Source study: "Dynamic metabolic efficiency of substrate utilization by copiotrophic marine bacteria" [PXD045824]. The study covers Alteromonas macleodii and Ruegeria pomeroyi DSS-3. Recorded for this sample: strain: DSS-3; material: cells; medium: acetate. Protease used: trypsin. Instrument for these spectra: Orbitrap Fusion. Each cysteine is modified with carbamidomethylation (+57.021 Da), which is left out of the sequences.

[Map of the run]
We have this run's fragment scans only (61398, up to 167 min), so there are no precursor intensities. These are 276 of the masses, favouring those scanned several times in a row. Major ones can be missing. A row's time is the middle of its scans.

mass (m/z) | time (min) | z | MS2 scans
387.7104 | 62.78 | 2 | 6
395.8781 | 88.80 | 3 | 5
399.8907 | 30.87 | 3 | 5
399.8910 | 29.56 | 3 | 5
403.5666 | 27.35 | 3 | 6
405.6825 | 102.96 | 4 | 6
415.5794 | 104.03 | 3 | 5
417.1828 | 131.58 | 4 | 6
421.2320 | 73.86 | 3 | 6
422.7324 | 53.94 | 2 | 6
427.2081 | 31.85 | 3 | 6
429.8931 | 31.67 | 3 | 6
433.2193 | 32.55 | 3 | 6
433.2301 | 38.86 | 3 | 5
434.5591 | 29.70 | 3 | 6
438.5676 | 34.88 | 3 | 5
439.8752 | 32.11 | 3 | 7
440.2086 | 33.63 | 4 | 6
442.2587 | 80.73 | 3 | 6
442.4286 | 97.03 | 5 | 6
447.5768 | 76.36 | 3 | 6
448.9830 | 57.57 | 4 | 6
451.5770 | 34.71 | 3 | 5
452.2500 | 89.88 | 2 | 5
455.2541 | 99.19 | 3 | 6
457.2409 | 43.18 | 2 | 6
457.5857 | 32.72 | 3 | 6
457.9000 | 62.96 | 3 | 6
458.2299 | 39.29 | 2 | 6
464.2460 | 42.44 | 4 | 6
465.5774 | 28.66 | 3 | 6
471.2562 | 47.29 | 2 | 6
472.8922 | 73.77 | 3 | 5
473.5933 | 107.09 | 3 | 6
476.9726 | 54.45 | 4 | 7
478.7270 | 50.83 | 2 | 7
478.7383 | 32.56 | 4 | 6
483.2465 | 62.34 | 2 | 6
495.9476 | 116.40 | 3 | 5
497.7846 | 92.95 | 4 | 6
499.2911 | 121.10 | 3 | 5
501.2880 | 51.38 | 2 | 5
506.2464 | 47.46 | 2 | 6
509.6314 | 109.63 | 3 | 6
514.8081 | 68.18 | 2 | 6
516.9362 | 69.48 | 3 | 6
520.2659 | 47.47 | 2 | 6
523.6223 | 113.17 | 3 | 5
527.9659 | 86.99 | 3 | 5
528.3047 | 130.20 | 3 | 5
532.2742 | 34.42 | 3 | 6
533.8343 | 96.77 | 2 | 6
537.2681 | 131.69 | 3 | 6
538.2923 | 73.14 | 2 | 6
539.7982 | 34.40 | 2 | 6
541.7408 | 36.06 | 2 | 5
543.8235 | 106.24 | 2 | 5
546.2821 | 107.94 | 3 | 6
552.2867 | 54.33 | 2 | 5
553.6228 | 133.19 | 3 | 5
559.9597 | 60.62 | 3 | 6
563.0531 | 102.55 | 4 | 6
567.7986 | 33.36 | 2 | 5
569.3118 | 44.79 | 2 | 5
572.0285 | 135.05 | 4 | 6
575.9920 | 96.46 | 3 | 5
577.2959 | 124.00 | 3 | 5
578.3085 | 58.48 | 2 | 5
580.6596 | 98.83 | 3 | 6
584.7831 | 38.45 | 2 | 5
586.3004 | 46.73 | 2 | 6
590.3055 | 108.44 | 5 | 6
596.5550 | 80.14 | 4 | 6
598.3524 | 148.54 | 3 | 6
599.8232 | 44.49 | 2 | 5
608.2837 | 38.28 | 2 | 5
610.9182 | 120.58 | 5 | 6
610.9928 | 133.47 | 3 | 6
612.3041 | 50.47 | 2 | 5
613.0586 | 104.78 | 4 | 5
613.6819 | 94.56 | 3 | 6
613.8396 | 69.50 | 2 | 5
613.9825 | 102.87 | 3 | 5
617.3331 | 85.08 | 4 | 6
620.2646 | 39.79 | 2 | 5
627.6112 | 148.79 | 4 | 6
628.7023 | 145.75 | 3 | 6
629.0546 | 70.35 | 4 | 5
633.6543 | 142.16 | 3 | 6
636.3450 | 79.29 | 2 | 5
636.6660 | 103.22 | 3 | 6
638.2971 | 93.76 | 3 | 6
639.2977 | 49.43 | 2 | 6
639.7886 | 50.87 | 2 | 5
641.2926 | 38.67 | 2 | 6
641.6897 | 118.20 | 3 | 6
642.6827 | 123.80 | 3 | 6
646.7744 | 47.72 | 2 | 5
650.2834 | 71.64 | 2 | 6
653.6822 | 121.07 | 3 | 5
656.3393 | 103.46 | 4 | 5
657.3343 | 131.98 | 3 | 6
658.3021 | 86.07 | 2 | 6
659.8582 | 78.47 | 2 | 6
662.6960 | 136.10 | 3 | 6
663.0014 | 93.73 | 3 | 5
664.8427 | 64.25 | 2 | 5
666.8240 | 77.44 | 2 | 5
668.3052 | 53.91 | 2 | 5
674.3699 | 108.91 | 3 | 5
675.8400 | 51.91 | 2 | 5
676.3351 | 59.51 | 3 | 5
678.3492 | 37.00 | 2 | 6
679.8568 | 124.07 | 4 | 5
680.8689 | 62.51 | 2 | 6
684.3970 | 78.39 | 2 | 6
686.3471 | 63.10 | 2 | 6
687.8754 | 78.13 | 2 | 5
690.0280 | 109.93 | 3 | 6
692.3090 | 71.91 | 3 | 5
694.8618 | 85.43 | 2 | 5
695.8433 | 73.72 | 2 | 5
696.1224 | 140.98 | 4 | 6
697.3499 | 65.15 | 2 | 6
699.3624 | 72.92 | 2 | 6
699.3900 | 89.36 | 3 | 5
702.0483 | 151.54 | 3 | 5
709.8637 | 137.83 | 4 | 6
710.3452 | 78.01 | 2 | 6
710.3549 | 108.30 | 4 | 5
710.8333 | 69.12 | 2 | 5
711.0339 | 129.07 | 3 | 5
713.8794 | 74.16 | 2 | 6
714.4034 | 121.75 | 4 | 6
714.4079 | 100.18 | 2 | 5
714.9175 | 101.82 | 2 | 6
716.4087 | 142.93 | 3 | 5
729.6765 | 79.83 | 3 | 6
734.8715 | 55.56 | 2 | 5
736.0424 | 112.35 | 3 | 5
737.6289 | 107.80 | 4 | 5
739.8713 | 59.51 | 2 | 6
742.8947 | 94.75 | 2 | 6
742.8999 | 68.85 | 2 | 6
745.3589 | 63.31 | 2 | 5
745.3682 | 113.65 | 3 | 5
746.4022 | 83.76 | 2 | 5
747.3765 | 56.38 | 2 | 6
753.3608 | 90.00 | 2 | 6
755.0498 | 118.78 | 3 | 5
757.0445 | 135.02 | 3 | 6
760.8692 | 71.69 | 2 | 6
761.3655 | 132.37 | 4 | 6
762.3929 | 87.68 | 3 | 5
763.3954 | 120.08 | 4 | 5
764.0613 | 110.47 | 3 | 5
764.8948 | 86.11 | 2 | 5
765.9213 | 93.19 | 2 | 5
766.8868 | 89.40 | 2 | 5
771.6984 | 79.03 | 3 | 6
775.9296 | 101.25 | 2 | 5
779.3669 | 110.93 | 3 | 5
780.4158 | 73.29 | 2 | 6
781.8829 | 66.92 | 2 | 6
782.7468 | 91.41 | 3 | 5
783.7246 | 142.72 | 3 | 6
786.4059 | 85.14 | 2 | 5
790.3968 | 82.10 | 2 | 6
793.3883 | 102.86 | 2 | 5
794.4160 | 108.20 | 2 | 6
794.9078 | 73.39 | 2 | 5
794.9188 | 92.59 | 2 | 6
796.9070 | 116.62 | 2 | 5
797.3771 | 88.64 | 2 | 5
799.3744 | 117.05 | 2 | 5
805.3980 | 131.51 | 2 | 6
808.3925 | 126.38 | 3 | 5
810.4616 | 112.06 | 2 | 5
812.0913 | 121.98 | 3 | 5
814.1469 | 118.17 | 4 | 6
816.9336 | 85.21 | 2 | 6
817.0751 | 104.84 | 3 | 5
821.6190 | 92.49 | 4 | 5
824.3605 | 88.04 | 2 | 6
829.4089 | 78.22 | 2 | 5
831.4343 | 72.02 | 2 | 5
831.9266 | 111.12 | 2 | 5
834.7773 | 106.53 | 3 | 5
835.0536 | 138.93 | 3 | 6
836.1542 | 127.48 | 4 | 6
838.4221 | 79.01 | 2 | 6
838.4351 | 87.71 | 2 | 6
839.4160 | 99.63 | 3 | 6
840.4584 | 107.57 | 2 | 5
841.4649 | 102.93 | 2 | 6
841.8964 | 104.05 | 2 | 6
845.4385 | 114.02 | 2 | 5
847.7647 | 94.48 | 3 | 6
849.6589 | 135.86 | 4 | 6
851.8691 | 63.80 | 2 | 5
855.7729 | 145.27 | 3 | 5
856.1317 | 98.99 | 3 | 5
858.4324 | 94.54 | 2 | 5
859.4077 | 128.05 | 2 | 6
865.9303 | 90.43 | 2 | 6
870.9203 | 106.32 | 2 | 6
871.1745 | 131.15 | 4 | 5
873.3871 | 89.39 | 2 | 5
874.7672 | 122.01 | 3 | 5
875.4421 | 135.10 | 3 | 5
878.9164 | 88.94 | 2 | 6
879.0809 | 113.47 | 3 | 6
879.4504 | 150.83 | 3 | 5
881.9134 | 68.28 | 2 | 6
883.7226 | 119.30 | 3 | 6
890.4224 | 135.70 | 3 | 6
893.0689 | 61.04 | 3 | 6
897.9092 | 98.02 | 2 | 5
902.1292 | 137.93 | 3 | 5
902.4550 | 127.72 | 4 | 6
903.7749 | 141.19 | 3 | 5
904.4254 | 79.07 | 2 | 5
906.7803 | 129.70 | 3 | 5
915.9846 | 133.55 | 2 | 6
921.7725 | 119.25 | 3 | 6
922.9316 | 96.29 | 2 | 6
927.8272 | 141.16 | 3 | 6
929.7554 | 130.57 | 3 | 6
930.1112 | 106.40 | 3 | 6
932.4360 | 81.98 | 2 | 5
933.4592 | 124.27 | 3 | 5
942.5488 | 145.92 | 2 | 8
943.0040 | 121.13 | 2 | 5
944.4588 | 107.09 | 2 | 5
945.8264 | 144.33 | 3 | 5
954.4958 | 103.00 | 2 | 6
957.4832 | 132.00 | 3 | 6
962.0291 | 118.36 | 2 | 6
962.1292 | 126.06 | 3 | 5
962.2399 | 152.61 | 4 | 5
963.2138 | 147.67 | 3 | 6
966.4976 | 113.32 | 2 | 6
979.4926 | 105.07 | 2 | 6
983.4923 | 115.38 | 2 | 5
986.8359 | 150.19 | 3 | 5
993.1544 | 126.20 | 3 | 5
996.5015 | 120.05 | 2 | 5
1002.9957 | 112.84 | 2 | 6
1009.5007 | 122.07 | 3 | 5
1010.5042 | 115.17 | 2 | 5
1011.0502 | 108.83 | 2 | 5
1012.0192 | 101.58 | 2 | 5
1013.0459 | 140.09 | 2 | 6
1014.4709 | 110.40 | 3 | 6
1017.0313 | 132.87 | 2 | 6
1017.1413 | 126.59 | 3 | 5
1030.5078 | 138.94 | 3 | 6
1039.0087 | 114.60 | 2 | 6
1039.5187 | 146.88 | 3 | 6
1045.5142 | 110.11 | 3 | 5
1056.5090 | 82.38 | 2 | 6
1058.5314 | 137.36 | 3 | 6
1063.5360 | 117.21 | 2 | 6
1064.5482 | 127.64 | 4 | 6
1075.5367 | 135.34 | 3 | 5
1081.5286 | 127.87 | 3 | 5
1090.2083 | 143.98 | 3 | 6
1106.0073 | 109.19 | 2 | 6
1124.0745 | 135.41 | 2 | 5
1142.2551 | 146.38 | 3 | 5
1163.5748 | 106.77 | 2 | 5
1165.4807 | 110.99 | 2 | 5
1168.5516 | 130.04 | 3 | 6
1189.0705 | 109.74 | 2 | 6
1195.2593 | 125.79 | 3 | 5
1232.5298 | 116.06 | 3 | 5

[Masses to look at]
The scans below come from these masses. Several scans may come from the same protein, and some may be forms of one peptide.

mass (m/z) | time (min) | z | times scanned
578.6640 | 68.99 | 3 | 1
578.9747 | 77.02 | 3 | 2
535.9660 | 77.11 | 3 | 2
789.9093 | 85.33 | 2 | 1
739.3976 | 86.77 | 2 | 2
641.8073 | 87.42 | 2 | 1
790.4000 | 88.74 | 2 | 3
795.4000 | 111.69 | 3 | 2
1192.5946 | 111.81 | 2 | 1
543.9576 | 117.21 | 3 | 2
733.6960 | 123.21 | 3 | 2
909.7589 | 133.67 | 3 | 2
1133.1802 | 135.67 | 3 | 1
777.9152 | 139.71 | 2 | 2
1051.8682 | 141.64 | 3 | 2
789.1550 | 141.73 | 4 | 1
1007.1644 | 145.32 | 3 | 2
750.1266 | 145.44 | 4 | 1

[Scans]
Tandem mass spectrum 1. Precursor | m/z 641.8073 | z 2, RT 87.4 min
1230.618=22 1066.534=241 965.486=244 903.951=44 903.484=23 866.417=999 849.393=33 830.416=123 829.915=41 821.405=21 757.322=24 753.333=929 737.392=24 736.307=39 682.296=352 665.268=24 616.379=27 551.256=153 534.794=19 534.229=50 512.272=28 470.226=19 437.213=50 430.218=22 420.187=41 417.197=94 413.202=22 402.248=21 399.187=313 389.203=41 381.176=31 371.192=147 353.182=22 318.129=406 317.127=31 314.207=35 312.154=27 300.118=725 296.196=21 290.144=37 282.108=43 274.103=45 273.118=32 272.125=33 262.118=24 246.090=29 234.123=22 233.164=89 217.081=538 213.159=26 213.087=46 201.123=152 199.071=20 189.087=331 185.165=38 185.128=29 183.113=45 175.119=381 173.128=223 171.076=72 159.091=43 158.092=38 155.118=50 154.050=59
Fragment matches: 866.417 = y(7), 753.333 = y(6), 300.118 = b(3)-H2O, 217.081 = b(2), 318.129 = b(3), 175.119 = y(1), 682.296 = y(5), 189.087 = a(2), 399.187 = b(4)-H2O, 965.486 = y(8), 1066.534 = y(9), 173.128 = int TV-CO, 551.256 = y(4), 201.123 = int TV, 417.197 = b(4), 437.213 = y(3), 534.229 = y(4)-NH3, 183.113 = int TV-H2O, 389.203 = a(4), 420.187 = y(3)-NH3, 736.307 = y(6)-NH3, 185.165 = int VI-CO, 158.092 = y(1)-NH3, 290.144 = y(2), 314.207 = int TVI, 849.393 = y(7)-NH3, 273.118 = y(2)-NH3, 317.127 = int AMN, 246.090 = int MN, 185.128 = int IA, 512.272 = b(5)-H2O, 213.159 = int VI, 665.268 = y(5)-NH3, 262.118 = int NF, 234.123 = int NF-CO, 296.196 = int TVI-H2O, 199.071 = b(2)-H2O
Suggested sequence: SETVIAMNFDR (very high)

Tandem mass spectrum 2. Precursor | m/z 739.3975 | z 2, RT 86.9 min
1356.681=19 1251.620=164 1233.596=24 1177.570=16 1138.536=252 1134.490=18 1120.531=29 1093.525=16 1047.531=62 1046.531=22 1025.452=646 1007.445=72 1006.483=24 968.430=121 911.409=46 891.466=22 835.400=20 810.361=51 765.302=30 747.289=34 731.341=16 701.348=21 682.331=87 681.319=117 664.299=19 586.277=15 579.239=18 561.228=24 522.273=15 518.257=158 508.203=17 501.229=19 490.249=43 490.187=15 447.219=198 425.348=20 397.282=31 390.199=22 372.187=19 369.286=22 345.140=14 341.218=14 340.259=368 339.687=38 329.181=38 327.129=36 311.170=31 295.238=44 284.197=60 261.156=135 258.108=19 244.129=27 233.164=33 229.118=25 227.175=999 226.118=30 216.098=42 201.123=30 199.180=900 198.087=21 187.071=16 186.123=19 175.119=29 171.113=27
Fragment matches: 227.175 = b(2), 199.180 = a(2), 1025.452 = y(10), 340.259 = b(3), 1138.536 = y(11), 447.219 = y(4), 1251.620 = y(12), 518.257 = y(5), 261.156 = y(2), 968.430 = y(9), 681.319 = y(6), 1007.445 = y(10)-H2O, 284.197 = int LIG, 810.361 = y(7), 911.409 = y(8), 216.098 = int GGT, 329.181 = int IGGT, 397.282 = int ILIG, 1120.531 = y(11)-H2O, 171.113 = int IG, 244.129 = y(2)-NH3, 390.199 = y(3), 198.087 = int GGT-H2O, 258.108 = int AGE, 372.187 = y(3)-H2O, 501.229 = y(5)-NH3, 664.299 = y(6)-NH3, 187.071 = int GE, 341.218 = int LIGG, 345.140 = int GGTE
Suggested sequence: LILIGGTEYAGENK (very high)

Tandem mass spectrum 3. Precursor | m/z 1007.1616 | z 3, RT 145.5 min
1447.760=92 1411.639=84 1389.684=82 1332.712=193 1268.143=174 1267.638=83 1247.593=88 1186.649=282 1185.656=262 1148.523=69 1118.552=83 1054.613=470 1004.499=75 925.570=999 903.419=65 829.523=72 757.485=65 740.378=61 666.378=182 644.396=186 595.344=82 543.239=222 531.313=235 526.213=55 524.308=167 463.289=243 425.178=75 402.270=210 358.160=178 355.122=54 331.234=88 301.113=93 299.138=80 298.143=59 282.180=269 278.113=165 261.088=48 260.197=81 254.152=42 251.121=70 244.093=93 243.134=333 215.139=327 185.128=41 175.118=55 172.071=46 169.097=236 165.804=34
Fragment matches: 925.570 = y(9), 1054.613 = y(10), 243.134 = b(2), 215.139 = a(2), 1186.649 = y(11) M+1, 282.180 = int PAL, 1185.656 = y(11), 463.289 = y(9)^2, 169.097 = int PA, 531.313 = y(5), 543.239 = b(5), 402.270 = y(4), 1332.712 = y(12), 644.396 = y(6), 358.160 = b(3), 1268.143 = y(23)^2 M+1, 524.308 = int PALIE, 278.113 = int YN, 244.093 = int DQ, 301.113 = int DQG, 1247.593 = b(12), 331.234 = y(3), 1267.638 = y(23)^2, 595.344 = int PALIEA, 260.197 = y(2), 425.178 = int YNF, 1148.523 = b(11), 757.485 = y(7), 526.213 = b(5)-NH3, 261.088 = int ME, 172.071 = int GN, 185.128 = int AL
Suggested sequence: LEDQGIEGLGNVYYNFMEPALIEAALK, carrying a sodium ion in place of a proton (+21.982 Da) at an undetermined site (high)

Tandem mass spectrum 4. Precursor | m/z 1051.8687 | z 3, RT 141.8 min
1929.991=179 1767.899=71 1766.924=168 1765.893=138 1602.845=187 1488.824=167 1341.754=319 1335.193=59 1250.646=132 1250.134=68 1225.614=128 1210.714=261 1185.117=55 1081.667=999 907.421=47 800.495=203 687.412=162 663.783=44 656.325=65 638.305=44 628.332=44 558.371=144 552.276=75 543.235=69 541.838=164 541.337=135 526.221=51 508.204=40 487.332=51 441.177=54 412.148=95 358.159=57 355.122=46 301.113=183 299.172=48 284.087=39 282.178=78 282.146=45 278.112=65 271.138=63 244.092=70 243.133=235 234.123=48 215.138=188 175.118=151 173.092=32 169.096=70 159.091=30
Against scan 3, the neutral mass is about 134.12 Da heavier. Recurring here: scan 3's b(2), b(3) and b(5).
Fragment matches: 1081.667 = y(10), 1341.754 = y(12), 1210.714 = y(11), 243.133 = b(2), 800.495 = y(7), 215.138 = a(2), 1602.845 = y(14), 301.113 = int DQG, 1488.824 = y(13), 541.838 = y(10)^2 M+1, 687.412 = y(6), 175.118 = y(1), 558.371 = y(5), 541.337 = y(10)^2, 1225.614 = b(12), 282.178 = int PAL, 169.096 = int PA, 244.092 = int DQ, 543.235 = b(5), 656.325 = b(6), 278.112 = int YN, 271.138 = int GNV, 358.159 = b(3), 1185.117 = y(21)^2, 441.177 = int YYN, 487.332 = y(4), 299.172 = int QGI, 628.332 = a(6), 638.305 = b(6)-H2O
Suggested sequence: LEDQGIEGLGNVYYNFMEPALIEAALKR (very high)

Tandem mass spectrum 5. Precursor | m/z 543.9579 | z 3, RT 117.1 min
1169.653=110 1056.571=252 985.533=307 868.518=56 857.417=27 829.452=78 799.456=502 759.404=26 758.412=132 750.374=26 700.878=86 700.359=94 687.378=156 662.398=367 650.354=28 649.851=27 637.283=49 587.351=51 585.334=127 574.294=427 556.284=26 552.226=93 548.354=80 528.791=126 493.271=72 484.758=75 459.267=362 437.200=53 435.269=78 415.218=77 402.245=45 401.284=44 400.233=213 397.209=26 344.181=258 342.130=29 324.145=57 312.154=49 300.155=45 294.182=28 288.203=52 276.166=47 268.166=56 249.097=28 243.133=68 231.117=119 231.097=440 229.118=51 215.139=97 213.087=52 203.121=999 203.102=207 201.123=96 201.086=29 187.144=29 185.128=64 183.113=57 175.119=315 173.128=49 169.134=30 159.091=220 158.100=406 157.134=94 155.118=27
Fragment matches: 203.121 = a(2), 799.456 = y(6), 231.097 = int TE, 574.294 = b(5), 662.398 = y(5), 175.119 = y(1), 985.533 = y(7), 344.181 = int TEL, 1056.571 = y(8), 159.091 = immonium W, 400.233 = y(6)^2, 203.102 = int TE-CO, 585.334 = y(9)^2, 528.791 = y(8)^2, 231.117 = b(2), 1169.653 = y(9), 215.139 = int EL-CO, 201.123 = int VT, 157.134 = int LA-CO, 548.354 = y(4), 435.269 = y(3), 415.218 = int TELA, 484.758 = y(7)-NH3^2, 493.271 = y(7)^2, 243.133 = int EL, 185.128 = int LA, 324.145 = int WH, 183.113 = int VT-H2O, 288.203 = y(2), 213.087 = int TE-H2O, 173.128 = int VT-CO, 650.354 = y(10)^2 M+1, 649.851 = y(10)^2, 556.284 = b(5)-H2O
Suggested sequence: MVTELAWHNLFIR (very high)

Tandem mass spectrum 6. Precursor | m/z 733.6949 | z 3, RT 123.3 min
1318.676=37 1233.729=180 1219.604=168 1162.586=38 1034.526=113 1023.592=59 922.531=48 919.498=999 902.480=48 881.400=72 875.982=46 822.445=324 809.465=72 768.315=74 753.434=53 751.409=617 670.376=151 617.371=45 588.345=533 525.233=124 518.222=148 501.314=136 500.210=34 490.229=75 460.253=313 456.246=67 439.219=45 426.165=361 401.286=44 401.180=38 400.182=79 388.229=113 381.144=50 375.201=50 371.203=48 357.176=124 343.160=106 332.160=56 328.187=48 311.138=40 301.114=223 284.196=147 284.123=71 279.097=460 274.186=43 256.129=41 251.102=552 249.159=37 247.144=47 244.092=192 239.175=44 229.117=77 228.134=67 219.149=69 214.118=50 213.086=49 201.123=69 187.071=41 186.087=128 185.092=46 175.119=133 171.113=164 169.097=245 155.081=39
Fragment matches: 919.498 = y(8), 751.409 = y(6), 251.102 = a(2), 588.345 = y(5), 279.097 = b(2), 426.165 = b(3), 822.445 = y(7), 460.253 = y(8)^2, 169.097 = int PA, 301.114 = int GGAD, 244.092 = int QD, 1219.604 = y(12), 501.314 = y(4), 175.119 = y(1), 186.087 = int GGA, 525.233 = b(4), 357.176 = int QDL, 1034.526 = y(9), 388.229 = y(3), 343.160 = int VQD, 229.117 = int DL, 490.229 = int FVQD, 768.315 = b(6), 881.400 = b(7), 284.123 = int ADP, 219.149 = int FV-CO, 201.123 = int SI, 228.134 = int VQ, 456.246 = int VQDL, 332.160 = int PAY, 375.201 = int FVQ, 214.118 = int NV, 213.086 = int DP, 328.187 = int DLV, 902.480 = y(8)-NH3, 371.203 = y(3)-NH3, 247.144 = int FV, 185.092 = int DP-CO, 274.186 = y(2), 187.071 = int AD, 311.138 = int YF, 1162.586 = y(11), 1318.676 = y(13)
Suggested sequence: DYFVQDLVGGADPAYSINVR (very high)

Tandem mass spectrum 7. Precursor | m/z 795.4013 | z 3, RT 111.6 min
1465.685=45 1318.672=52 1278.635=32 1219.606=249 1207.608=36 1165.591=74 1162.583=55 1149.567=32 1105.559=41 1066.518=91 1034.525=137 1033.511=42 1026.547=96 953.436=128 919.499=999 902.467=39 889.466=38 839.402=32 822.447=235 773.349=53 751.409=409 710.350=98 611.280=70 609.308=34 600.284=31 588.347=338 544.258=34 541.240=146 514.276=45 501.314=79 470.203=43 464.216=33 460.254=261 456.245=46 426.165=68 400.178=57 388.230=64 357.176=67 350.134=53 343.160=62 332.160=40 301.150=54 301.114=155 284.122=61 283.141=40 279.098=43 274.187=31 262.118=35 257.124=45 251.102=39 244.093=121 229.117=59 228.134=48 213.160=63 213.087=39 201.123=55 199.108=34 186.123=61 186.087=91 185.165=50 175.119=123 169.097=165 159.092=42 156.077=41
Against scan 6, the neutral mass is about 185.12 Da heavier. Shared peaks include that scan's y(6), y(7), y(8), y(8)^2, y(9), y(11), y(12) and y(13). Shifted by that mass: that scan's b(2) to 464.216 (b(4) here), b(3) to 611.280 (b(5) here), b(4) to 710.350 (b(6) here), b(6) to 953.436 (b(8) here), b(7) to 1066.518 (b(9) here).
Fragment matches: 919.499 = y(8), 751.409 = y(6), 588.347 = y(5), 460.254 = y(8)^2, 1219.606 = y(12), 822.447 = y(7), 169.097 = b(2)-NH3, 301.114 = int GGAD, 1034.525 = y(9), 953.436 = b(8), 175.119 = y(1), 244.093 = int QD, 710.350 = b(6), 186.087 = int GGA, 1066.518 = b(9), 501.314 = y(4), 1165.591 = b(10), 611.280 = b(5), 426.165 = int DYF, 357.176 = int QDL, 388.230 = y(3), 213.160 = int LV, 343.160 = int VQD, 284.122 = b(3)-NH3, 186.123 = b(2), 229.117 = int DL, 1162.583 = y(11), 201.123 = int SI, 301.150 = b(3), 1318.672 = y(13), 185.165 = int LV-CO, 228.134 = int VQ, 456.245 = int VQDL, 1465.685 = b(14), 279.098 = int DY, 1033.511 = y(19)-H2O^2, 1105.559 = y(10), 332.160 = int PAY, 283.141 = b(3)-H2O, 902.467 = y(8)-NH3, 213.087 = int DP, 251.102 = int YS, 464.216 = b(4), 274.187 = y(2)
Suggested sequence: GKDYFVQDLVGGADPAYSINVR (very high)

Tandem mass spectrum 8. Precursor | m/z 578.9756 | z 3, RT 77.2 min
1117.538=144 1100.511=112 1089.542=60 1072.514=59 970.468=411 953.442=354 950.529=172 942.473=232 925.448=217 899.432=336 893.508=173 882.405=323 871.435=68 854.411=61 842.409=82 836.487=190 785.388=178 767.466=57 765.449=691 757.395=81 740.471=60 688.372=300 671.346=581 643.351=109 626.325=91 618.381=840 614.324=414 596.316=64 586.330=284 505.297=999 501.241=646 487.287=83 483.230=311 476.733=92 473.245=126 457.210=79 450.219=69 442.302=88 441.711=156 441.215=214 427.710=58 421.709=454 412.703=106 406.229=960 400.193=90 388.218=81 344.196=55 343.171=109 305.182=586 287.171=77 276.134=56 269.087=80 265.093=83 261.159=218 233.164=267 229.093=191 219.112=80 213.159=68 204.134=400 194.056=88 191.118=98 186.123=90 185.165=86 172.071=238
Fragment matches: 505.297 = y(5), 406.229 = y(4), 618.381 = y(6), 765.449 = y(7), 501.241 = b(5), 305.182 = y(3), 671.346 = b(7), 421.709 = b(9)^2, 614.324 = b(6), 970.468 = b(11), 204.134 = y(2), 953.442 = b(11)-NH3, 899.432 = b(10), 882.405 = b(10)-NH3, 483.230 = b(5)-H2O, 586.330 = a(6), 233.164 = int FL-CO, 172.071 = int GN, 942.473 = a(11), 261.159 = int FL, 441.215 = b(10)-H2O^2, 229.093 = int GNG, 836.487 = y(8), 785.388 = b(8), 893.508 = y(9), 950.529 = y(10), 441.711 = b(10)-NH3^2, 1117.538 = b(12), 473.245 = a(5), 1100.511 = b(12)-NH3, 643.351 = a(7), 343.171 = b(3), 412.703 = b(9)-H2O^2, 191.118 = int AF-CO, 476.733 = b(11)-H2O^2, 186.123 = y(2)-H2O, 400.193 = b(4), 185.165 = int LV-CO, 487.287 = y(5)-H2O, 842.409 = b(9), 757.395 = b(16)-H2O^2, 388.218 = y(4)-H2O, 219.112 = int AF, 287.171 = y(3)-H2O, 450.219 = b(10)^2, 871.435 = a(10), 213.159 = int LV, 596.316 = b(6)-H2O, 1089.542 = a(12), 276.134 = int GAF
Suggested sequence: RGEGTLGNGGAFLVTTGK (very high)

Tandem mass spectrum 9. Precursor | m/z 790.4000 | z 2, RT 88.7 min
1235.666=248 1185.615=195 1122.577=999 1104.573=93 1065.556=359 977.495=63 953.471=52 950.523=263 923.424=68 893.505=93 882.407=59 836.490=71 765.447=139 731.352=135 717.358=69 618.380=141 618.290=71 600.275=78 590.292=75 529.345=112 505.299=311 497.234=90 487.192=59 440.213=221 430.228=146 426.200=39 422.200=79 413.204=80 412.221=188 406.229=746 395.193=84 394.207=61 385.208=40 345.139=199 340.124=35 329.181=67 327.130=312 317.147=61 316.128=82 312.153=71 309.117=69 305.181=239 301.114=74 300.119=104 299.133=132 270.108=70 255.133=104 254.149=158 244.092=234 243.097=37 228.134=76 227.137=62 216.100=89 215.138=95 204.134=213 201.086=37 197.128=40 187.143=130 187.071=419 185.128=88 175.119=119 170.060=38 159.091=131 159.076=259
Against scan 8, this peptide measures about 155.12 Da lighter. The peaks in common include scan 8's y(3), y(4), y(5), y(6), y(7), y(8), y(9) and y(10).
Fragment matches: 1122.577 = y(12), 406.229 = y(4), 187.071 = b(2), 1065.556 = y(11), 327.130 = b(4)-H2O, 505.299 = y(5), 950.523 = y(10), 159.076 = a(2), 1235.666 = y(13), 305.181 = y(3), 244.092 = b(3), 440.213 = b(5)-H2O, 204.134 = y(2), 345.139 = b(4), 618.380 = y(6), 765.447 = y(7), 187.143 = int TL-CO, 215.138 = int TL, 1104.573 = y(12)-H2O, 893.505 = y(9), 497.234 = b(6)-H2O, 216.100 = a(3), 301.114 = int N(+0.98)GGA, 836.490 = y(8), 329.181 = int GTLG, 317.147 = a(4), 197.128 = int TL-H2O
Suggested sequence: GEGTLGN(+0.98)GGAFLVTTGK (very high)

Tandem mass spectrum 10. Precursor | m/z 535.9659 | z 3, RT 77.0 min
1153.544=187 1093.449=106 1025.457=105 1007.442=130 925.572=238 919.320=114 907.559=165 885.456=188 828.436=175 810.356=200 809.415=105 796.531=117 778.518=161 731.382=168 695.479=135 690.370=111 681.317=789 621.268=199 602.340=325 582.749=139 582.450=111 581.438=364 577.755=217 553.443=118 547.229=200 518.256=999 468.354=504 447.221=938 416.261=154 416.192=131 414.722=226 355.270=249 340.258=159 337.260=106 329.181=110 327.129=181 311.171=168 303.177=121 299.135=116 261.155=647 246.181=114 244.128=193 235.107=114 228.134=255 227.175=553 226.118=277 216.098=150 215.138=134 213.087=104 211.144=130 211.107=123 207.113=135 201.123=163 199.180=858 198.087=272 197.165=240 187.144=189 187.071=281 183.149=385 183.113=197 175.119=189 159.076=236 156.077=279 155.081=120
Against scan 2, the neutral mass is about 128.10 Da heavier. Shared peaks include that scan's y(2), y(4), y(5), y(6), y(7) and y(10). Moved by the same mass: scan 2's b(2) to 355.270 (b(3) here), b(3) to 468.354 (b(4) here).
Fragment matches: 518.256 = y(5), 447.221 = y(4), 681.317 = y(6), 261.155 = y(2), 468.354 = b(4), 581.438 = b(5), 198.087 = int GGT-H2O, 228.134 = int IGG, 355.270 = b(3), 925.572 = b(9), 810.356 = y(7), 244.128 = y(2)-NH3, 907.559 = b(9)-H2O, 778.518 = b(8)-H2O, 340.258 = int LIL, 216.098 = int GGT, 695.479 = b(7), 1007.442 = y(10)-H2O, 553.443 = a(5), 796.531 = b(8), 329.181 = int IGGT, 337.260 = b(3)-H2O, 1025.457 = y(10)
Suggested sequence: KLILIGGTEYAGENK (very high)

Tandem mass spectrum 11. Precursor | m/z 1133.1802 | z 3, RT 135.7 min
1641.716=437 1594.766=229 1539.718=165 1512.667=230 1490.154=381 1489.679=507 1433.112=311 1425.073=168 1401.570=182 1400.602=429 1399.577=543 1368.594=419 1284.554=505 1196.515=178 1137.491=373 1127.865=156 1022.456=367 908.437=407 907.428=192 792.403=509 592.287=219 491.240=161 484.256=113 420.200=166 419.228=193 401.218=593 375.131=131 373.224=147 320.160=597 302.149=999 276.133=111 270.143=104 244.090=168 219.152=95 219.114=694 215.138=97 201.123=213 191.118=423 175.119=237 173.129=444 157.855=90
Fragment matches: 401.218 = b(4)-H2O, 1399.577 = y(12), 792.403 = y(7), 1489.679 = b(26)^2, 1284.554 = y(11), 173.129 = int SL-CO, 1641.716 = y(14), 1490.154 = y(25)^2, 1137.491 = y(10), 1022.456 = y(9), 175.119 = y(1), 1512.667 = y(13), 592.287 = y(5), 201.123 = int SL, 419.228 = b(4), 907.428 = y(8), 420.200 = y(3), 491.240 = y(4), 215.138 = int TI
Suggested sequence: FGTIVENM(+15.99)VFDEETKELDFDDDSLTANMR (low); alternatively FGTVIENM(+15.99)VFDEETKELDFDDDSLTANMR (very low)
The order of two neighbouring residues is in doubt.

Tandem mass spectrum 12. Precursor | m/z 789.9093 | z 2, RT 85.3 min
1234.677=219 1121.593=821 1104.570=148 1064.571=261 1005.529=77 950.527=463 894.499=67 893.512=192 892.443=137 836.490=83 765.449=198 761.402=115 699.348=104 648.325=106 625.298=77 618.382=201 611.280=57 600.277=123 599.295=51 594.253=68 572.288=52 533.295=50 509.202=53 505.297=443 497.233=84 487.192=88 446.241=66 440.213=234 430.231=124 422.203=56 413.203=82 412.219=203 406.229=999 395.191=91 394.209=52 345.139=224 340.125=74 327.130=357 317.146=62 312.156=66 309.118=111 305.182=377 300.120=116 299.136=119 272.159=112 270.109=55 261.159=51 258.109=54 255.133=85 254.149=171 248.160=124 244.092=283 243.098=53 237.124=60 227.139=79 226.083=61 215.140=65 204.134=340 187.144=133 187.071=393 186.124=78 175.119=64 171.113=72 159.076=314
Relative to scan 9, the neutral mass is about 0.98 Da lighter. The peaks in common include that scan's y(3), y(4), y(5), y(6), y(7), y(8), y(9) and y(10). Moved by the same mass: scan 9's y(11) to 1064.571, y(12) to 1121.593, y(13) to 1234.677.
Fragment matches: 406.229 = y(4), 1121.593 = y(12), 950.527 = y(10), 505.297 = y(5), 187.071 = b(2), 305.182 = y(3), 327.130 = b(4)-H2O, 204.134 = y(2), 159.076 = a(2), 244.092 = b(3), 1064.571 = y(11), 440.213 = b(5)-H2O, 345.139 = b(4), 1234.677 = y(13), 618.382 = y(6), 765.449 = y(7), 893.512 = y(9), 254.149 = int GTL-H2O, 1104.570 = y(12)-NH3, 187.144 = int TL-CO, 761.402 = y(16)^2, 272.159 = int GTL, 497.233 = b(6)-H2O, 836.490 = y(8), 186.124 = y(2)-H2O, 171.113 = int LG, 215.140 = int TL, 317.146 = a(4), 226.083 = b(3)-H2O, 611.280 = b(7)-H2O, 261.159 = int FL
Suggested sequence: GEGTLGNGGAFLVTTGK (very high)

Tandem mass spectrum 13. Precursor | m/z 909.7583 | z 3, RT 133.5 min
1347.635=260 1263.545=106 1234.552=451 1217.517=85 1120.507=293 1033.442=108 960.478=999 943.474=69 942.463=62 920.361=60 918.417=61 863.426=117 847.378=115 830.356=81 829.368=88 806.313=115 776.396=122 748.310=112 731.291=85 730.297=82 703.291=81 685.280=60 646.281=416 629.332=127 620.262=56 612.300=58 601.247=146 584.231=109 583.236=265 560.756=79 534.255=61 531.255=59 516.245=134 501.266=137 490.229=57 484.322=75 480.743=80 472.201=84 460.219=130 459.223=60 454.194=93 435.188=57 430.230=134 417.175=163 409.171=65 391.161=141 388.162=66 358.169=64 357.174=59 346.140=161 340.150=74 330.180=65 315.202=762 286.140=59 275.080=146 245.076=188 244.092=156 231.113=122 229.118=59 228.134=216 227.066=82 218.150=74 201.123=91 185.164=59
Fragment matches: 960.478 = y(9), 315.202 = y(3), 1234.552 = y(11), 646.281 = int PSFQAD, 1120.507 = y(10), 583.236 = b(5)-H2O, 1347.635 = y(12), 228.134 = int LN, 245.076 = b(2), 244.092 = int NE, 275.080 = int NC, 601.247 = b(5), 391.161 = int NEF, 501.266 = y(5), 430.230 = y(4), 460.219 = int PSFQ, 629.332 = y(6), 776.396 = y(7), 863.426 = y(8), 847.378 = b(7), 748.310 = b(6), 1033.442 = b(9), 1263.545 = b(11)-H2O, 454.194 = b(4)-H2O, 201.123 = y(2)-NH3, 829.368 = b(7)-H2O, 731.291 = b(6)-NH3, 1217.517 = y(11)-NH3, 472.201 = b(4), 227.066 = b(2)-H2O, 730.297 = b(6)-H2O, 830.356 = b(7)-NH3, 480.743 = y(9)^2, 560.756 = y(10)^2, 340.150 = b(3)-H2O, 218.150 = y(2), 943.474 = y(9)-H2O M+1, 388.162 = int INC, 942.463 = y(9)-H2O, 918.417 = b(8), 531.255 = int PSFQA, 357.174 = int LNE, 286.140 = int VAD, 229.118 = int DL, 612.300 = y(6)-NH3, 435.188 = int ADFT, 490.229 = int NEFV
Suggested sequence: EDLNEFVADFTVINCPSFQADPAK (very high)

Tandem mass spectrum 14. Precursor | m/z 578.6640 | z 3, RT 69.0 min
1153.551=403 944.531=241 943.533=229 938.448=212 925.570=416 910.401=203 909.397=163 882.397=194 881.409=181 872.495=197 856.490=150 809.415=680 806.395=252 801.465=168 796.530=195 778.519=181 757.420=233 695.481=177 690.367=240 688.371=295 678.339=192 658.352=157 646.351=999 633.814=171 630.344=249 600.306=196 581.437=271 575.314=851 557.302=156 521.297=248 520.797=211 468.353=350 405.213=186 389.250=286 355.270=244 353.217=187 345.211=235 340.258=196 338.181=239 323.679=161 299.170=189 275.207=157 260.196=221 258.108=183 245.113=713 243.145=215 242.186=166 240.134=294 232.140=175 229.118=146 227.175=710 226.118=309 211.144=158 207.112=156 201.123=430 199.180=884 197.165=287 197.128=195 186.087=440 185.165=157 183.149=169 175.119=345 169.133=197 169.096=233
Relative to scan 10, this peptide measures about 128.09 Da heavier. Recurring here: that scan's b(3), b(4), b(5), b(7), b(8) and b(9). Moved by the same mass: that scan's y(2) to 389.250 (y(3) here), y(4) to 575.314 (y(5) here), y(5) to 646.351 (y(6) here), y(6) to 809.415 (y(7) here), y(7) to 938.448 (y(8) here).
Fragment matches: 646.351 = y(6), 575.314 = y(5), 809.415 = y(7), 925.570 = b(9), 1153.551 = y(11), 468.353 = b(4), 389.250 = y(3), 581.437 = b(5), 355.270 = b(3), 690.367 = y(13)^2, 938.448 = y(8), 169.133 = b(3)-H2O^2, 340.258 = int LIL, 796.530 = b(8), 405.213 = y(7)^2, 258.108 = int AGE, 778.519 = b(8)-H2O, 695.481 = b(7), 633.814 = y(12)^2, 242.186 = b(2), 323.679 = y(6)^2, 275.207 = y(2), 557.302 = y(5)-H2O
Suggested sequence: KLILIGGTEYAGENKK (very high)
Further peaks fit a co-eluting peptide: GQIVVTPIDGR, 2+, precursor 577.83. Ions: 175.119 = y(1), 186.087 = b(2), 232.140 = y(2), 299.170 = b(3), 658.352 = y(6), 757.420 = y(7), 856.490 = y(8)

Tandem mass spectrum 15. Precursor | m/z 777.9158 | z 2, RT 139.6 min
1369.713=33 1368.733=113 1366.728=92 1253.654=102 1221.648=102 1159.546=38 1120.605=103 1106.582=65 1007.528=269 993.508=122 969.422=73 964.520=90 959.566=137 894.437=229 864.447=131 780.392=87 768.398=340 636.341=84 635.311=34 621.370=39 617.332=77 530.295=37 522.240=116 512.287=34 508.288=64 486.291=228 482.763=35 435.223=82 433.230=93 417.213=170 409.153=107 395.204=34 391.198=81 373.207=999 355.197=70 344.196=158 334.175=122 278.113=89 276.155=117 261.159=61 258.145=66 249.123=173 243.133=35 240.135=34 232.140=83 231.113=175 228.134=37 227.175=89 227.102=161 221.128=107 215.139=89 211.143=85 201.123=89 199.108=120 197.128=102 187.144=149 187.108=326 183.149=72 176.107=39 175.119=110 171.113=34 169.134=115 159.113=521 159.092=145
Fragment matches: 373.207 = y(3), 159.113 = a(2), 187.108 = b(2), 1007.528 = y(8), 894.437 = y(7), 486.291 = y(4), 231.113 = int FT-H2O, 249.123 = int FT, 417.213 = b(4)-H2O, 227.102 = int PE, 187.144 = int TL-CO, 334.175 = b(3), 199.108 = int PE-CO, 276.155 = y(2), 522.240 = int LNYM, 1368.733 = y(11), 221.128 = int FT-CO, 409.153 = int NYM, 1120.605 = y(9), 197.128 = int TL-H2O, 1221.648 = y(10), 227.175 = int LL, 215.139 = int TL, 278.113 = int NY, 780.392 = y(6), 211.143 = int LP, 435.223 = b(4), 391.198 = int LNY, 617.332 = y(5), 183.149 = int LP-CO, 355.197 = y(3)-H2O, 258.145 = y(2)-H2O, 530.295 = b(5)-H2O, 228.134 = int LN
Suggested sequence: SVFTLLNYMLPEK (very high)

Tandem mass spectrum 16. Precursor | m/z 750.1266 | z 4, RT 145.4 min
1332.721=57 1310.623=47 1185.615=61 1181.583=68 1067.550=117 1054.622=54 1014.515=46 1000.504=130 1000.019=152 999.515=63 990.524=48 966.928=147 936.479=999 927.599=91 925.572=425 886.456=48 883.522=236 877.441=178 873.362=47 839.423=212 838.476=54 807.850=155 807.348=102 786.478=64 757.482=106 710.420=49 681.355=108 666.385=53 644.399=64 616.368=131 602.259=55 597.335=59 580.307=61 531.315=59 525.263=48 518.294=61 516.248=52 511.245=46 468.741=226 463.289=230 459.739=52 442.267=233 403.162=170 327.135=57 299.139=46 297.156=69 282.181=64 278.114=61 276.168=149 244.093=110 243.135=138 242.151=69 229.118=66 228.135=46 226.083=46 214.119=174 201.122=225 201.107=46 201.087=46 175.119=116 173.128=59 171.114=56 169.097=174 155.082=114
Relative to scan 3, the neutral mass is about 21.99 Da lighter. The peaks in common include scan 3's b(2), y(5), y(6), y(7), y(9), y(9)^2, y(10) and y(12).
Fragment matches: 936.479 = y(16)^2, 925.572 = y(9), 463.289 = y(9)^2, 243.135 = b(2), 757.482 = y(7), 644.399 = y(6), 282.181 = int PAL, 531.315 = y(5), 1332.721 = y(12), 1054.622 = y(10), 228.135 = int GLG
Suggested sequence: LEDQGIEGLGNVYYNFMEPALIEAALK (high)
Further peaks fit a co-eluting peptide: VNVGNIIGAVENMPGTYLETR, 3+, precursor 749.72. Ions: 175.119 = y(1), 214.119 = b(2), 276.168 = y(2), 518.294 = y(4), 597.335 = b(6), 681.355 = y(5), 710.420 = b(7), 838.476 = b(9), 839.423 = y(7)

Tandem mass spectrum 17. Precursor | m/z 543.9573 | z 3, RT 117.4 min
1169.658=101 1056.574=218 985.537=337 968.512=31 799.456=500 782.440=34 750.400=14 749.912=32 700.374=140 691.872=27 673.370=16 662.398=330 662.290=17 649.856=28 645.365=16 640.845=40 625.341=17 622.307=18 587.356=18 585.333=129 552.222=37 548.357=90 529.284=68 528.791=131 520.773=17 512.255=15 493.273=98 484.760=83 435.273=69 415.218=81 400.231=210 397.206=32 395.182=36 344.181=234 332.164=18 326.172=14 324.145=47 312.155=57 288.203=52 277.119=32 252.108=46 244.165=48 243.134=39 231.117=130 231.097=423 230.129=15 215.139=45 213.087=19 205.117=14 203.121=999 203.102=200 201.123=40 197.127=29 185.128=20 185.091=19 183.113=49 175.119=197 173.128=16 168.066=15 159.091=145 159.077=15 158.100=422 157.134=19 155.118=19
Same precursor as scan 5 and at about the same time. The peaks in common include scan 5's y(6)^2, y(7), y(7)^2, y(8), y(8)^2, y(9), y(9)^2 and y(10)^2.
Fragment matches: 203.121 = a(2), 799.456 = y(6), 231.097 = int TE, 985.537 = y(7), 662.398 = y(5), 344.181 = int TEL, 1056.574 = y(8), 400.231 = y(6)^2, 203.102 = int TE-CO, 175.119 = y(1), 159.091 = immonium W, 700.374 = y(11)^2, 528.791 = y(8)^2, 231.117 = b(2), 585.333 = y(9)^2, 1169.658 = y(9), 493.273 = y(7)^2, 548.357 = y(4), 484.760 = y(7)-NH3^2, 415.218 = int TELA, 435.273 = y(3), 288.203 = y(2), 183.113 = int VT-H2O, 324.145 = int WH, 252.108 = int HN, 215.139 = int EL-CO, 201.123 = int VT, 640.845 = y(10)-H2O^2, 243.134 = int EL, 395.182 = int AWH, 749.912 = y(12)^2, 968.512 = y(7)-NH3, 649.856 = y(10)^2, 185.128 = int LA, 157.134 = int LA-CO, 213.087 = int TE-H2O, 332.164 = b(3), 173.128 = int VT-CO, 326.172 = int TEL-H2O
Suggested sequence: MVTELAWHNLFIR (very high)

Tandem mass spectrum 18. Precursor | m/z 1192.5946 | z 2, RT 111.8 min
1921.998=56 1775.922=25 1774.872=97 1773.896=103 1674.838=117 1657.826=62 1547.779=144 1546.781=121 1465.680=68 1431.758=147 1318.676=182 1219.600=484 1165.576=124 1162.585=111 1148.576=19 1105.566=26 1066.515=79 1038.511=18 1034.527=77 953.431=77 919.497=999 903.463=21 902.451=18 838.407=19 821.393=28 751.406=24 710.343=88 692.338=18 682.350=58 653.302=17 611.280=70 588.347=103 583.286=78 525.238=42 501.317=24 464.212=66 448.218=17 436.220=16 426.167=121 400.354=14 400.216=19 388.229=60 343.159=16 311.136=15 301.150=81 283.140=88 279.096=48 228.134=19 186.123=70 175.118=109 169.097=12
The same neutral mass as scan 7, in a different charge state and at about the same time. Recurring here: that scan's y(5), y(6), y(8), y(9), y(10), y(11), y(12) and y(13).
Fragment matches: 919.497 = y(8), 1219.600 = y(12), 1318.676 = y(13), 1431.758 = y(14), 1547.779 = y(15) M+1, 1165.576 = b(10), 426.167 = int DYF, 1546.781 = y(15), 1674.838 = y(16), 1162.585 = y(11), 175.118 = y(1), 1773.896 = y(17), 588.347 = y(5), 283.140 = b(3)-H2O, 710.343 = b(6), 301.150 = b(3), 1066.515 = b(9), 583.286 = a(5), 1034.527 = y(9), 953.431 = b(8), 611.280 = b(5), 186.123 = b(2), 1465.680 = b(14), 464.212 = b(4), 1657.826 = y(16)-NH3, 388.229 = y(3), 682.350 = a(6), 279.096 = int DY, 1105.566 = y(10), 751.406 = y(6), 501.317 = y(4), 838.407 = b(7), 228.134 = int VQ, 692.338 = b(6)-H2O, 343.159 = int VQD, 436.220 = a(4), 311.136 = int YF, 169.097 = b(2)-NH3
Suggested sequence: GKDYFVQDLVGGADPAYSINVR (very high)

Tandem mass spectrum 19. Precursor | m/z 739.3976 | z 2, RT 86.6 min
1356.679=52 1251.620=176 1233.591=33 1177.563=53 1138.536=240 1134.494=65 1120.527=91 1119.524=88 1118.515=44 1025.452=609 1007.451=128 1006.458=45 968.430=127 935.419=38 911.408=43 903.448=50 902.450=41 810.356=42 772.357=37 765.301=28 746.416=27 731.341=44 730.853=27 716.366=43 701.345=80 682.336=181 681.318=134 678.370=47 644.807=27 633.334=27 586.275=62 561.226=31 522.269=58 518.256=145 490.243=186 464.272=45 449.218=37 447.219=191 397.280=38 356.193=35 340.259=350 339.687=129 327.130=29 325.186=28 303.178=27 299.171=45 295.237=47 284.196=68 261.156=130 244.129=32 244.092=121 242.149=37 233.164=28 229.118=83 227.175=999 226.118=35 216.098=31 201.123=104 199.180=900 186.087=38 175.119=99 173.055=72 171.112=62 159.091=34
The same precursor as scan 2 and at about the same time. Recurring here: scan 2's y(5), y(6), y(7), y(8), y(9), y(10), y(11) and y(12).
Fragment matches: 227.175 = b(2), 199.180 = a(2), 1025.452 = y(10), 340.259 = b(3), 1138.536 = y(11), 447.219 = y(4), 1251.620 = y(12), 518.256 = y(5), 681.318 = y(6), 261.156 = y(2), 968.430 = y(9), 244.092 = int EN, 1120.527 = y(11)-H2O, 284.196 = int LIG, 171.112 = int IG, 911.408 = y(8), 810.356 = y(7), 397.280 = int ILIG, 244.129 = y(2)-NH3, 216.098 = int GGT
Suggested sequence: LILIGGTEYAGENK (very high)

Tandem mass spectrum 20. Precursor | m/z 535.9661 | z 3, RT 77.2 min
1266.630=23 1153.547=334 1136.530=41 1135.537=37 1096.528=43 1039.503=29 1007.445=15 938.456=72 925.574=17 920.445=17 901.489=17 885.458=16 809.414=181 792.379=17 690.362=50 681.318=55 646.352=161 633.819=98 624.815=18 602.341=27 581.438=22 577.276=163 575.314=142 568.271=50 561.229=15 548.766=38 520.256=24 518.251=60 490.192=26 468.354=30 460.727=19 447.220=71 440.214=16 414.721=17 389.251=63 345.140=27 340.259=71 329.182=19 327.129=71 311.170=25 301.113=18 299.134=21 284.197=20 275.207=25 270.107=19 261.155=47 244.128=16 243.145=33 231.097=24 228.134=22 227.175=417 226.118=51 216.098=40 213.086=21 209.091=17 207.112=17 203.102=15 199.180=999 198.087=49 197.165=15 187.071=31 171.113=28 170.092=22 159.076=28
Compared with scan 14, this peptide measures about 128.09 Da lighter. Shared peaks include that scan's y(3), y(5), y(6), y(7), y(8), y(11), y(12)^2 and y(13)^2. Moved by the same mass: that scan's b(3) to 227.175 (b(2) here), b(4) to 340.259 (b(3) here).
Fragment matches: 199.180 = a(2), 227.175 = b(2), 1153.547 = y(11), 809.414 = y(7), 577.276 = y(11)^2, 646.352 = y(6), 575.314 = y(5), 633.819 = y(12)^2, 938.456 = y(8), 340.259 = b(3), 389.251 = y(3), 568.271 = y(11)-H2O^2, 690.362 = y(13)^2, 198.087 = int GGT-H2O, 1096.528 = y(10), 1136.530 = y(11)-NH3, 216.098 = int GGT, 548.766 = y(10)^2, 1135.537 = y(11)-H2O, 243.145 = int NK, 187.071 = int GE, 1039.503 = y(9), 171.113 = int IG, 159.076 = int GT, 345.140 = int GGTE, 275.207 = y(2), 520.256 = y(9)^2, 231.097 = int TE, 1266.630 = y(12), 228.134 = int IGG, 213.086 = int TE-H2O, 284.197 = int LIG, 329.182 = int IGGT, 460.727 = y(8)-H2O^2, 624.815 = y(12)-H2O^2, 301.113 = int GEN, 920.445 = y(8)-H2O, 203.102 = int TE-CO
Suggested sequence: LILIGGTEYAGENKK (very high)

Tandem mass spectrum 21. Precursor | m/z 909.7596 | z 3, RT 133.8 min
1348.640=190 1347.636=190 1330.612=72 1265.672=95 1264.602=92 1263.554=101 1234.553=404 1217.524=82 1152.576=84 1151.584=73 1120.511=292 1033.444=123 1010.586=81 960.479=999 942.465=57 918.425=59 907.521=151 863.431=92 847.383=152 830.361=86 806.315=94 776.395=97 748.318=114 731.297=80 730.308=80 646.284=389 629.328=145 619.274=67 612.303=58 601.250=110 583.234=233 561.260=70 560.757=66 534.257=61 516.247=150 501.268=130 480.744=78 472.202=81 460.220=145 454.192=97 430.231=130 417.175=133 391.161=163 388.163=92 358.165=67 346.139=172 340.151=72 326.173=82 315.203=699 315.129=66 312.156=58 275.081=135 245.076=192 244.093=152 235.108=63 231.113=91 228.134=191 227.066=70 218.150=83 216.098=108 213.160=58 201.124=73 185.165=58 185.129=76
Same precursor as scan 13 and at about the same time. Shared peaks include scan 13's y(7), y(8), y(9), y(9)^2, y(10), y(10)^2, y(11) and y(12).
Fragment matches: 960.479 = y(9), 315.203 = y(3), 1234.553 = y(11), 646.284 = int PSFQAD, 1120.511 = y(10), 583.234 = b(5)-H2O, 245.076 = b(2), 228.134 = int LN, 1348.640 = y(12) M+1, 1347.636 = y(12), 391.161 = int NEF, 244.093 = int NE, 847.383 = b(7), 629.328 = y(6), 460.220 = int PSFQ, 275.081 = int NC, 430.231 = y(4), 501.268 = y(5), 1033.444 = b(9), 748.318 = b(6), 601.250 = b(5), 216.098 = int NE-CO, 1263.554 = b(11)-H2O, 454.192 = b(4)-H2O, 776.395 = y(7), 388.163 = int INC, 863.431 = y(8), 830.361 = b(7)-NH3, 218.150 = y(2), 1217.524 = y(11)-NH3, 472.202 = b(4), 730.308 = b(6)-H2O, 731.297 = b(6)-NH3, 480.744 = y(9)^2, 201.124 = y(2)-NH3, 340.151 = b(3)-H2O, 1330.612 = y(12)-NH3, 561.260 = y(10)^2 M+1, 227.066 = b(2)-H2O, 358.165 = b(3), 560.757 = y(10)^2, 315.129 = int QAD, 235.108 = int SF, 918.425 = b(8), 213.160 = int VI, 185.165 = int VI-CO, 612.303 = y(6)-NH3, 942.465 = y(9)-H2O
Suggested sequence: EDLNEFVADFTVINCPSFQADPAK (very high)

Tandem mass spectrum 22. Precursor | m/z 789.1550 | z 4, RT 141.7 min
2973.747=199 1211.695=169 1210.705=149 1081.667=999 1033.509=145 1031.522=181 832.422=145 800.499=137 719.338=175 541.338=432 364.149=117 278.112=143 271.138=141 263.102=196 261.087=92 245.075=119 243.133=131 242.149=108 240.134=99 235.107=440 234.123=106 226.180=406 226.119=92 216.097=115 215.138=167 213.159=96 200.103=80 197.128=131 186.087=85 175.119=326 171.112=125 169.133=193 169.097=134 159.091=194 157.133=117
The same neutral mass as scan 4, in a different charge state and at about the same time. The peaks in common include that scan's b(2), y(1), y(7), y(10), y(10)^2 and y(11).
Fragment matches: 1081.667 = y(10), 541.338 = y(10)^2, 175.119 = y(1), 215.138 = a(2), 1210.705 = y(11), 271.138 = int GNV, 800.499 = y(7), 243.133 = b(2)
Suggested sequence: LEDQGIEGLGNVYYNFMEPALIEAALKR (low)

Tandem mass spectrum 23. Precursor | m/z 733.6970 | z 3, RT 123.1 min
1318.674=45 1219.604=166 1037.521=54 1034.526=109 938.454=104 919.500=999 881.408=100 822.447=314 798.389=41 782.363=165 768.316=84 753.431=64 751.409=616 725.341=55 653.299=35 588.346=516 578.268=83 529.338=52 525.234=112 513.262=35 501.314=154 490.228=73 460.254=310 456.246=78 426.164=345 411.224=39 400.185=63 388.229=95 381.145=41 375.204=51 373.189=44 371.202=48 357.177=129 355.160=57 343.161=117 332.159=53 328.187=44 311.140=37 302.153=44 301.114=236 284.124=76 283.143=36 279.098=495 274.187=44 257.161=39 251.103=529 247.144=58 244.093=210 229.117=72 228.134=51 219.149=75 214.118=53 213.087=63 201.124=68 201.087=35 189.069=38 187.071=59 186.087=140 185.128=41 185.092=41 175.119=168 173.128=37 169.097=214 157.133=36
Same precursor as scan 6 and at about the same time. Recurring here: that scan's y(5), y(6), y(7), y(8), y(8)^2, y(9), y(12) and y(13).
Fragment matches: 919.500 = y(8), 751.409 = y(6), 251.103 = a(2), 588.346 = y(5), 279.098 = b(2), 426.164 = b(3), 822.447 = y(7), 460.254 = y(8)^2, 301.114 = int GGAD, 169.097 = int PA, 244.093 = int QD, 175.119 = y(1), 1219.604 = y(12), 501.314 = y(4), 186.087 = int GGA, 357.177 = int QDL, 343.161 = int VQD, 525.234 = b(4), 1034.526 = y(9), 881.408 = b(7), 388.229 = y(3), 768.316 = b(6), 456.246 = int VQDL, 284.124 = int ADP, 219.149 = int FV-CO, 490.228 = int FVQD, 229.117 = int DL, 201.124 = int SI, 213.087 = int DP, 187.071 = int AD, 247.144 = int FV, 355.160 = int ADPA, 214.118 = int NV, 332.159 = int PAY, 228.134 = int VQ, 375.204 = int FVQ, 371.202 = y(3)-NH3, 1318.674 = y(13), 328.187 = int DLV, 274.187 = y(2), 185.092 = int DP-CO, 257.161 = y(2)-NH3, 173.128 = int SI-CO, 311.140 = int YF, 283.143 = int YF-CO, 653.299 = b(5)
Suggested sequence: DYFVQDLVGGADPAYSINVR (very high)

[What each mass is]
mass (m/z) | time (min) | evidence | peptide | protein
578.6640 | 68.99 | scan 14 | KLILIGGTEYAGENKK | pckA
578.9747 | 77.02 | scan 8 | RGEGTLGNGGAFLVTTGK | pckA
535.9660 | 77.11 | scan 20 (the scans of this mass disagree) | LILIGGTEYAGENKK | pckA
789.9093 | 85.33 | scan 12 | GEGTLGNGGAFLVTTGK | pckA
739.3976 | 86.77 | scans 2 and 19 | LILIGGTEYAGENK | pckA
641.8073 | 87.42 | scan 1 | SETVIAMNFDR | pckA
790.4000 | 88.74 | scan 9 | GEGTLGN(+0.98)GGAFLVTTGK | pckA
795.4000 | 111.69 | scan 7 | GKDYFVQDLVGGADPAYSINVR | pckA
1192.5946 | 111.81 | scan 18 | GKDYFVQDLVGGADPAYSINVR | pckA
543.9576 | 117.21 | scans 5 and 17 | MVTELAWHNLFIR | pckA
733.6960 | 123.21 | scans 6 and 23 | DYFVQDLVGGADPAYSINVR | pckA
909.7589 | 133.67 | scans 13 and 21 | EDLNEFVADFTVINCPSFQADPAK | pckA
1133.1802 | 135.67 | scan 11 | FGTIVENM(+15.99)VFDEETKELDFDDDSLTANMR (only a guess) | -
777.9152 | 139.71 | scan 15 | SVFTLLNYMLPEK | pckA
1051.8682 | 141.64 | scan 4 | LEDQGIEGLGNVYYNFMEPALIEAALKR | pckA
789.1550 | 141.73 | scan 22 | LEDQGIEGLGNVYYNFMEPALIEAALKR (uncertain) | pckA, if the peptide is right
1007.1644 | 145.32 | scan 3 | LEDQGIEGLGNVYYNFMEPALIEAALK with a sodium ion in place of a proton (+21.982 Da) (unlocalised) | pckA
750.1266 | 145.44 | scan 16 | LEDQGIEGLGNVYYNFMEPALIEAALK | pckA

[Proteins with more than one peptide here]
- Scans 1, 2, 3, 4, 5, 6, 7, 8, 9, 10, 12, 13, 14, 15, 16, 17, 18, 19, 20, 21 and 23: 14 peptides of Phosphoenolpyruvate carboxykinase (ATP) (pckA, Q5LVJ2). These scans cover residues 12-56, 103-137, 146-169 and 174-213 of its 532 residues. Scan 22 may belong here too.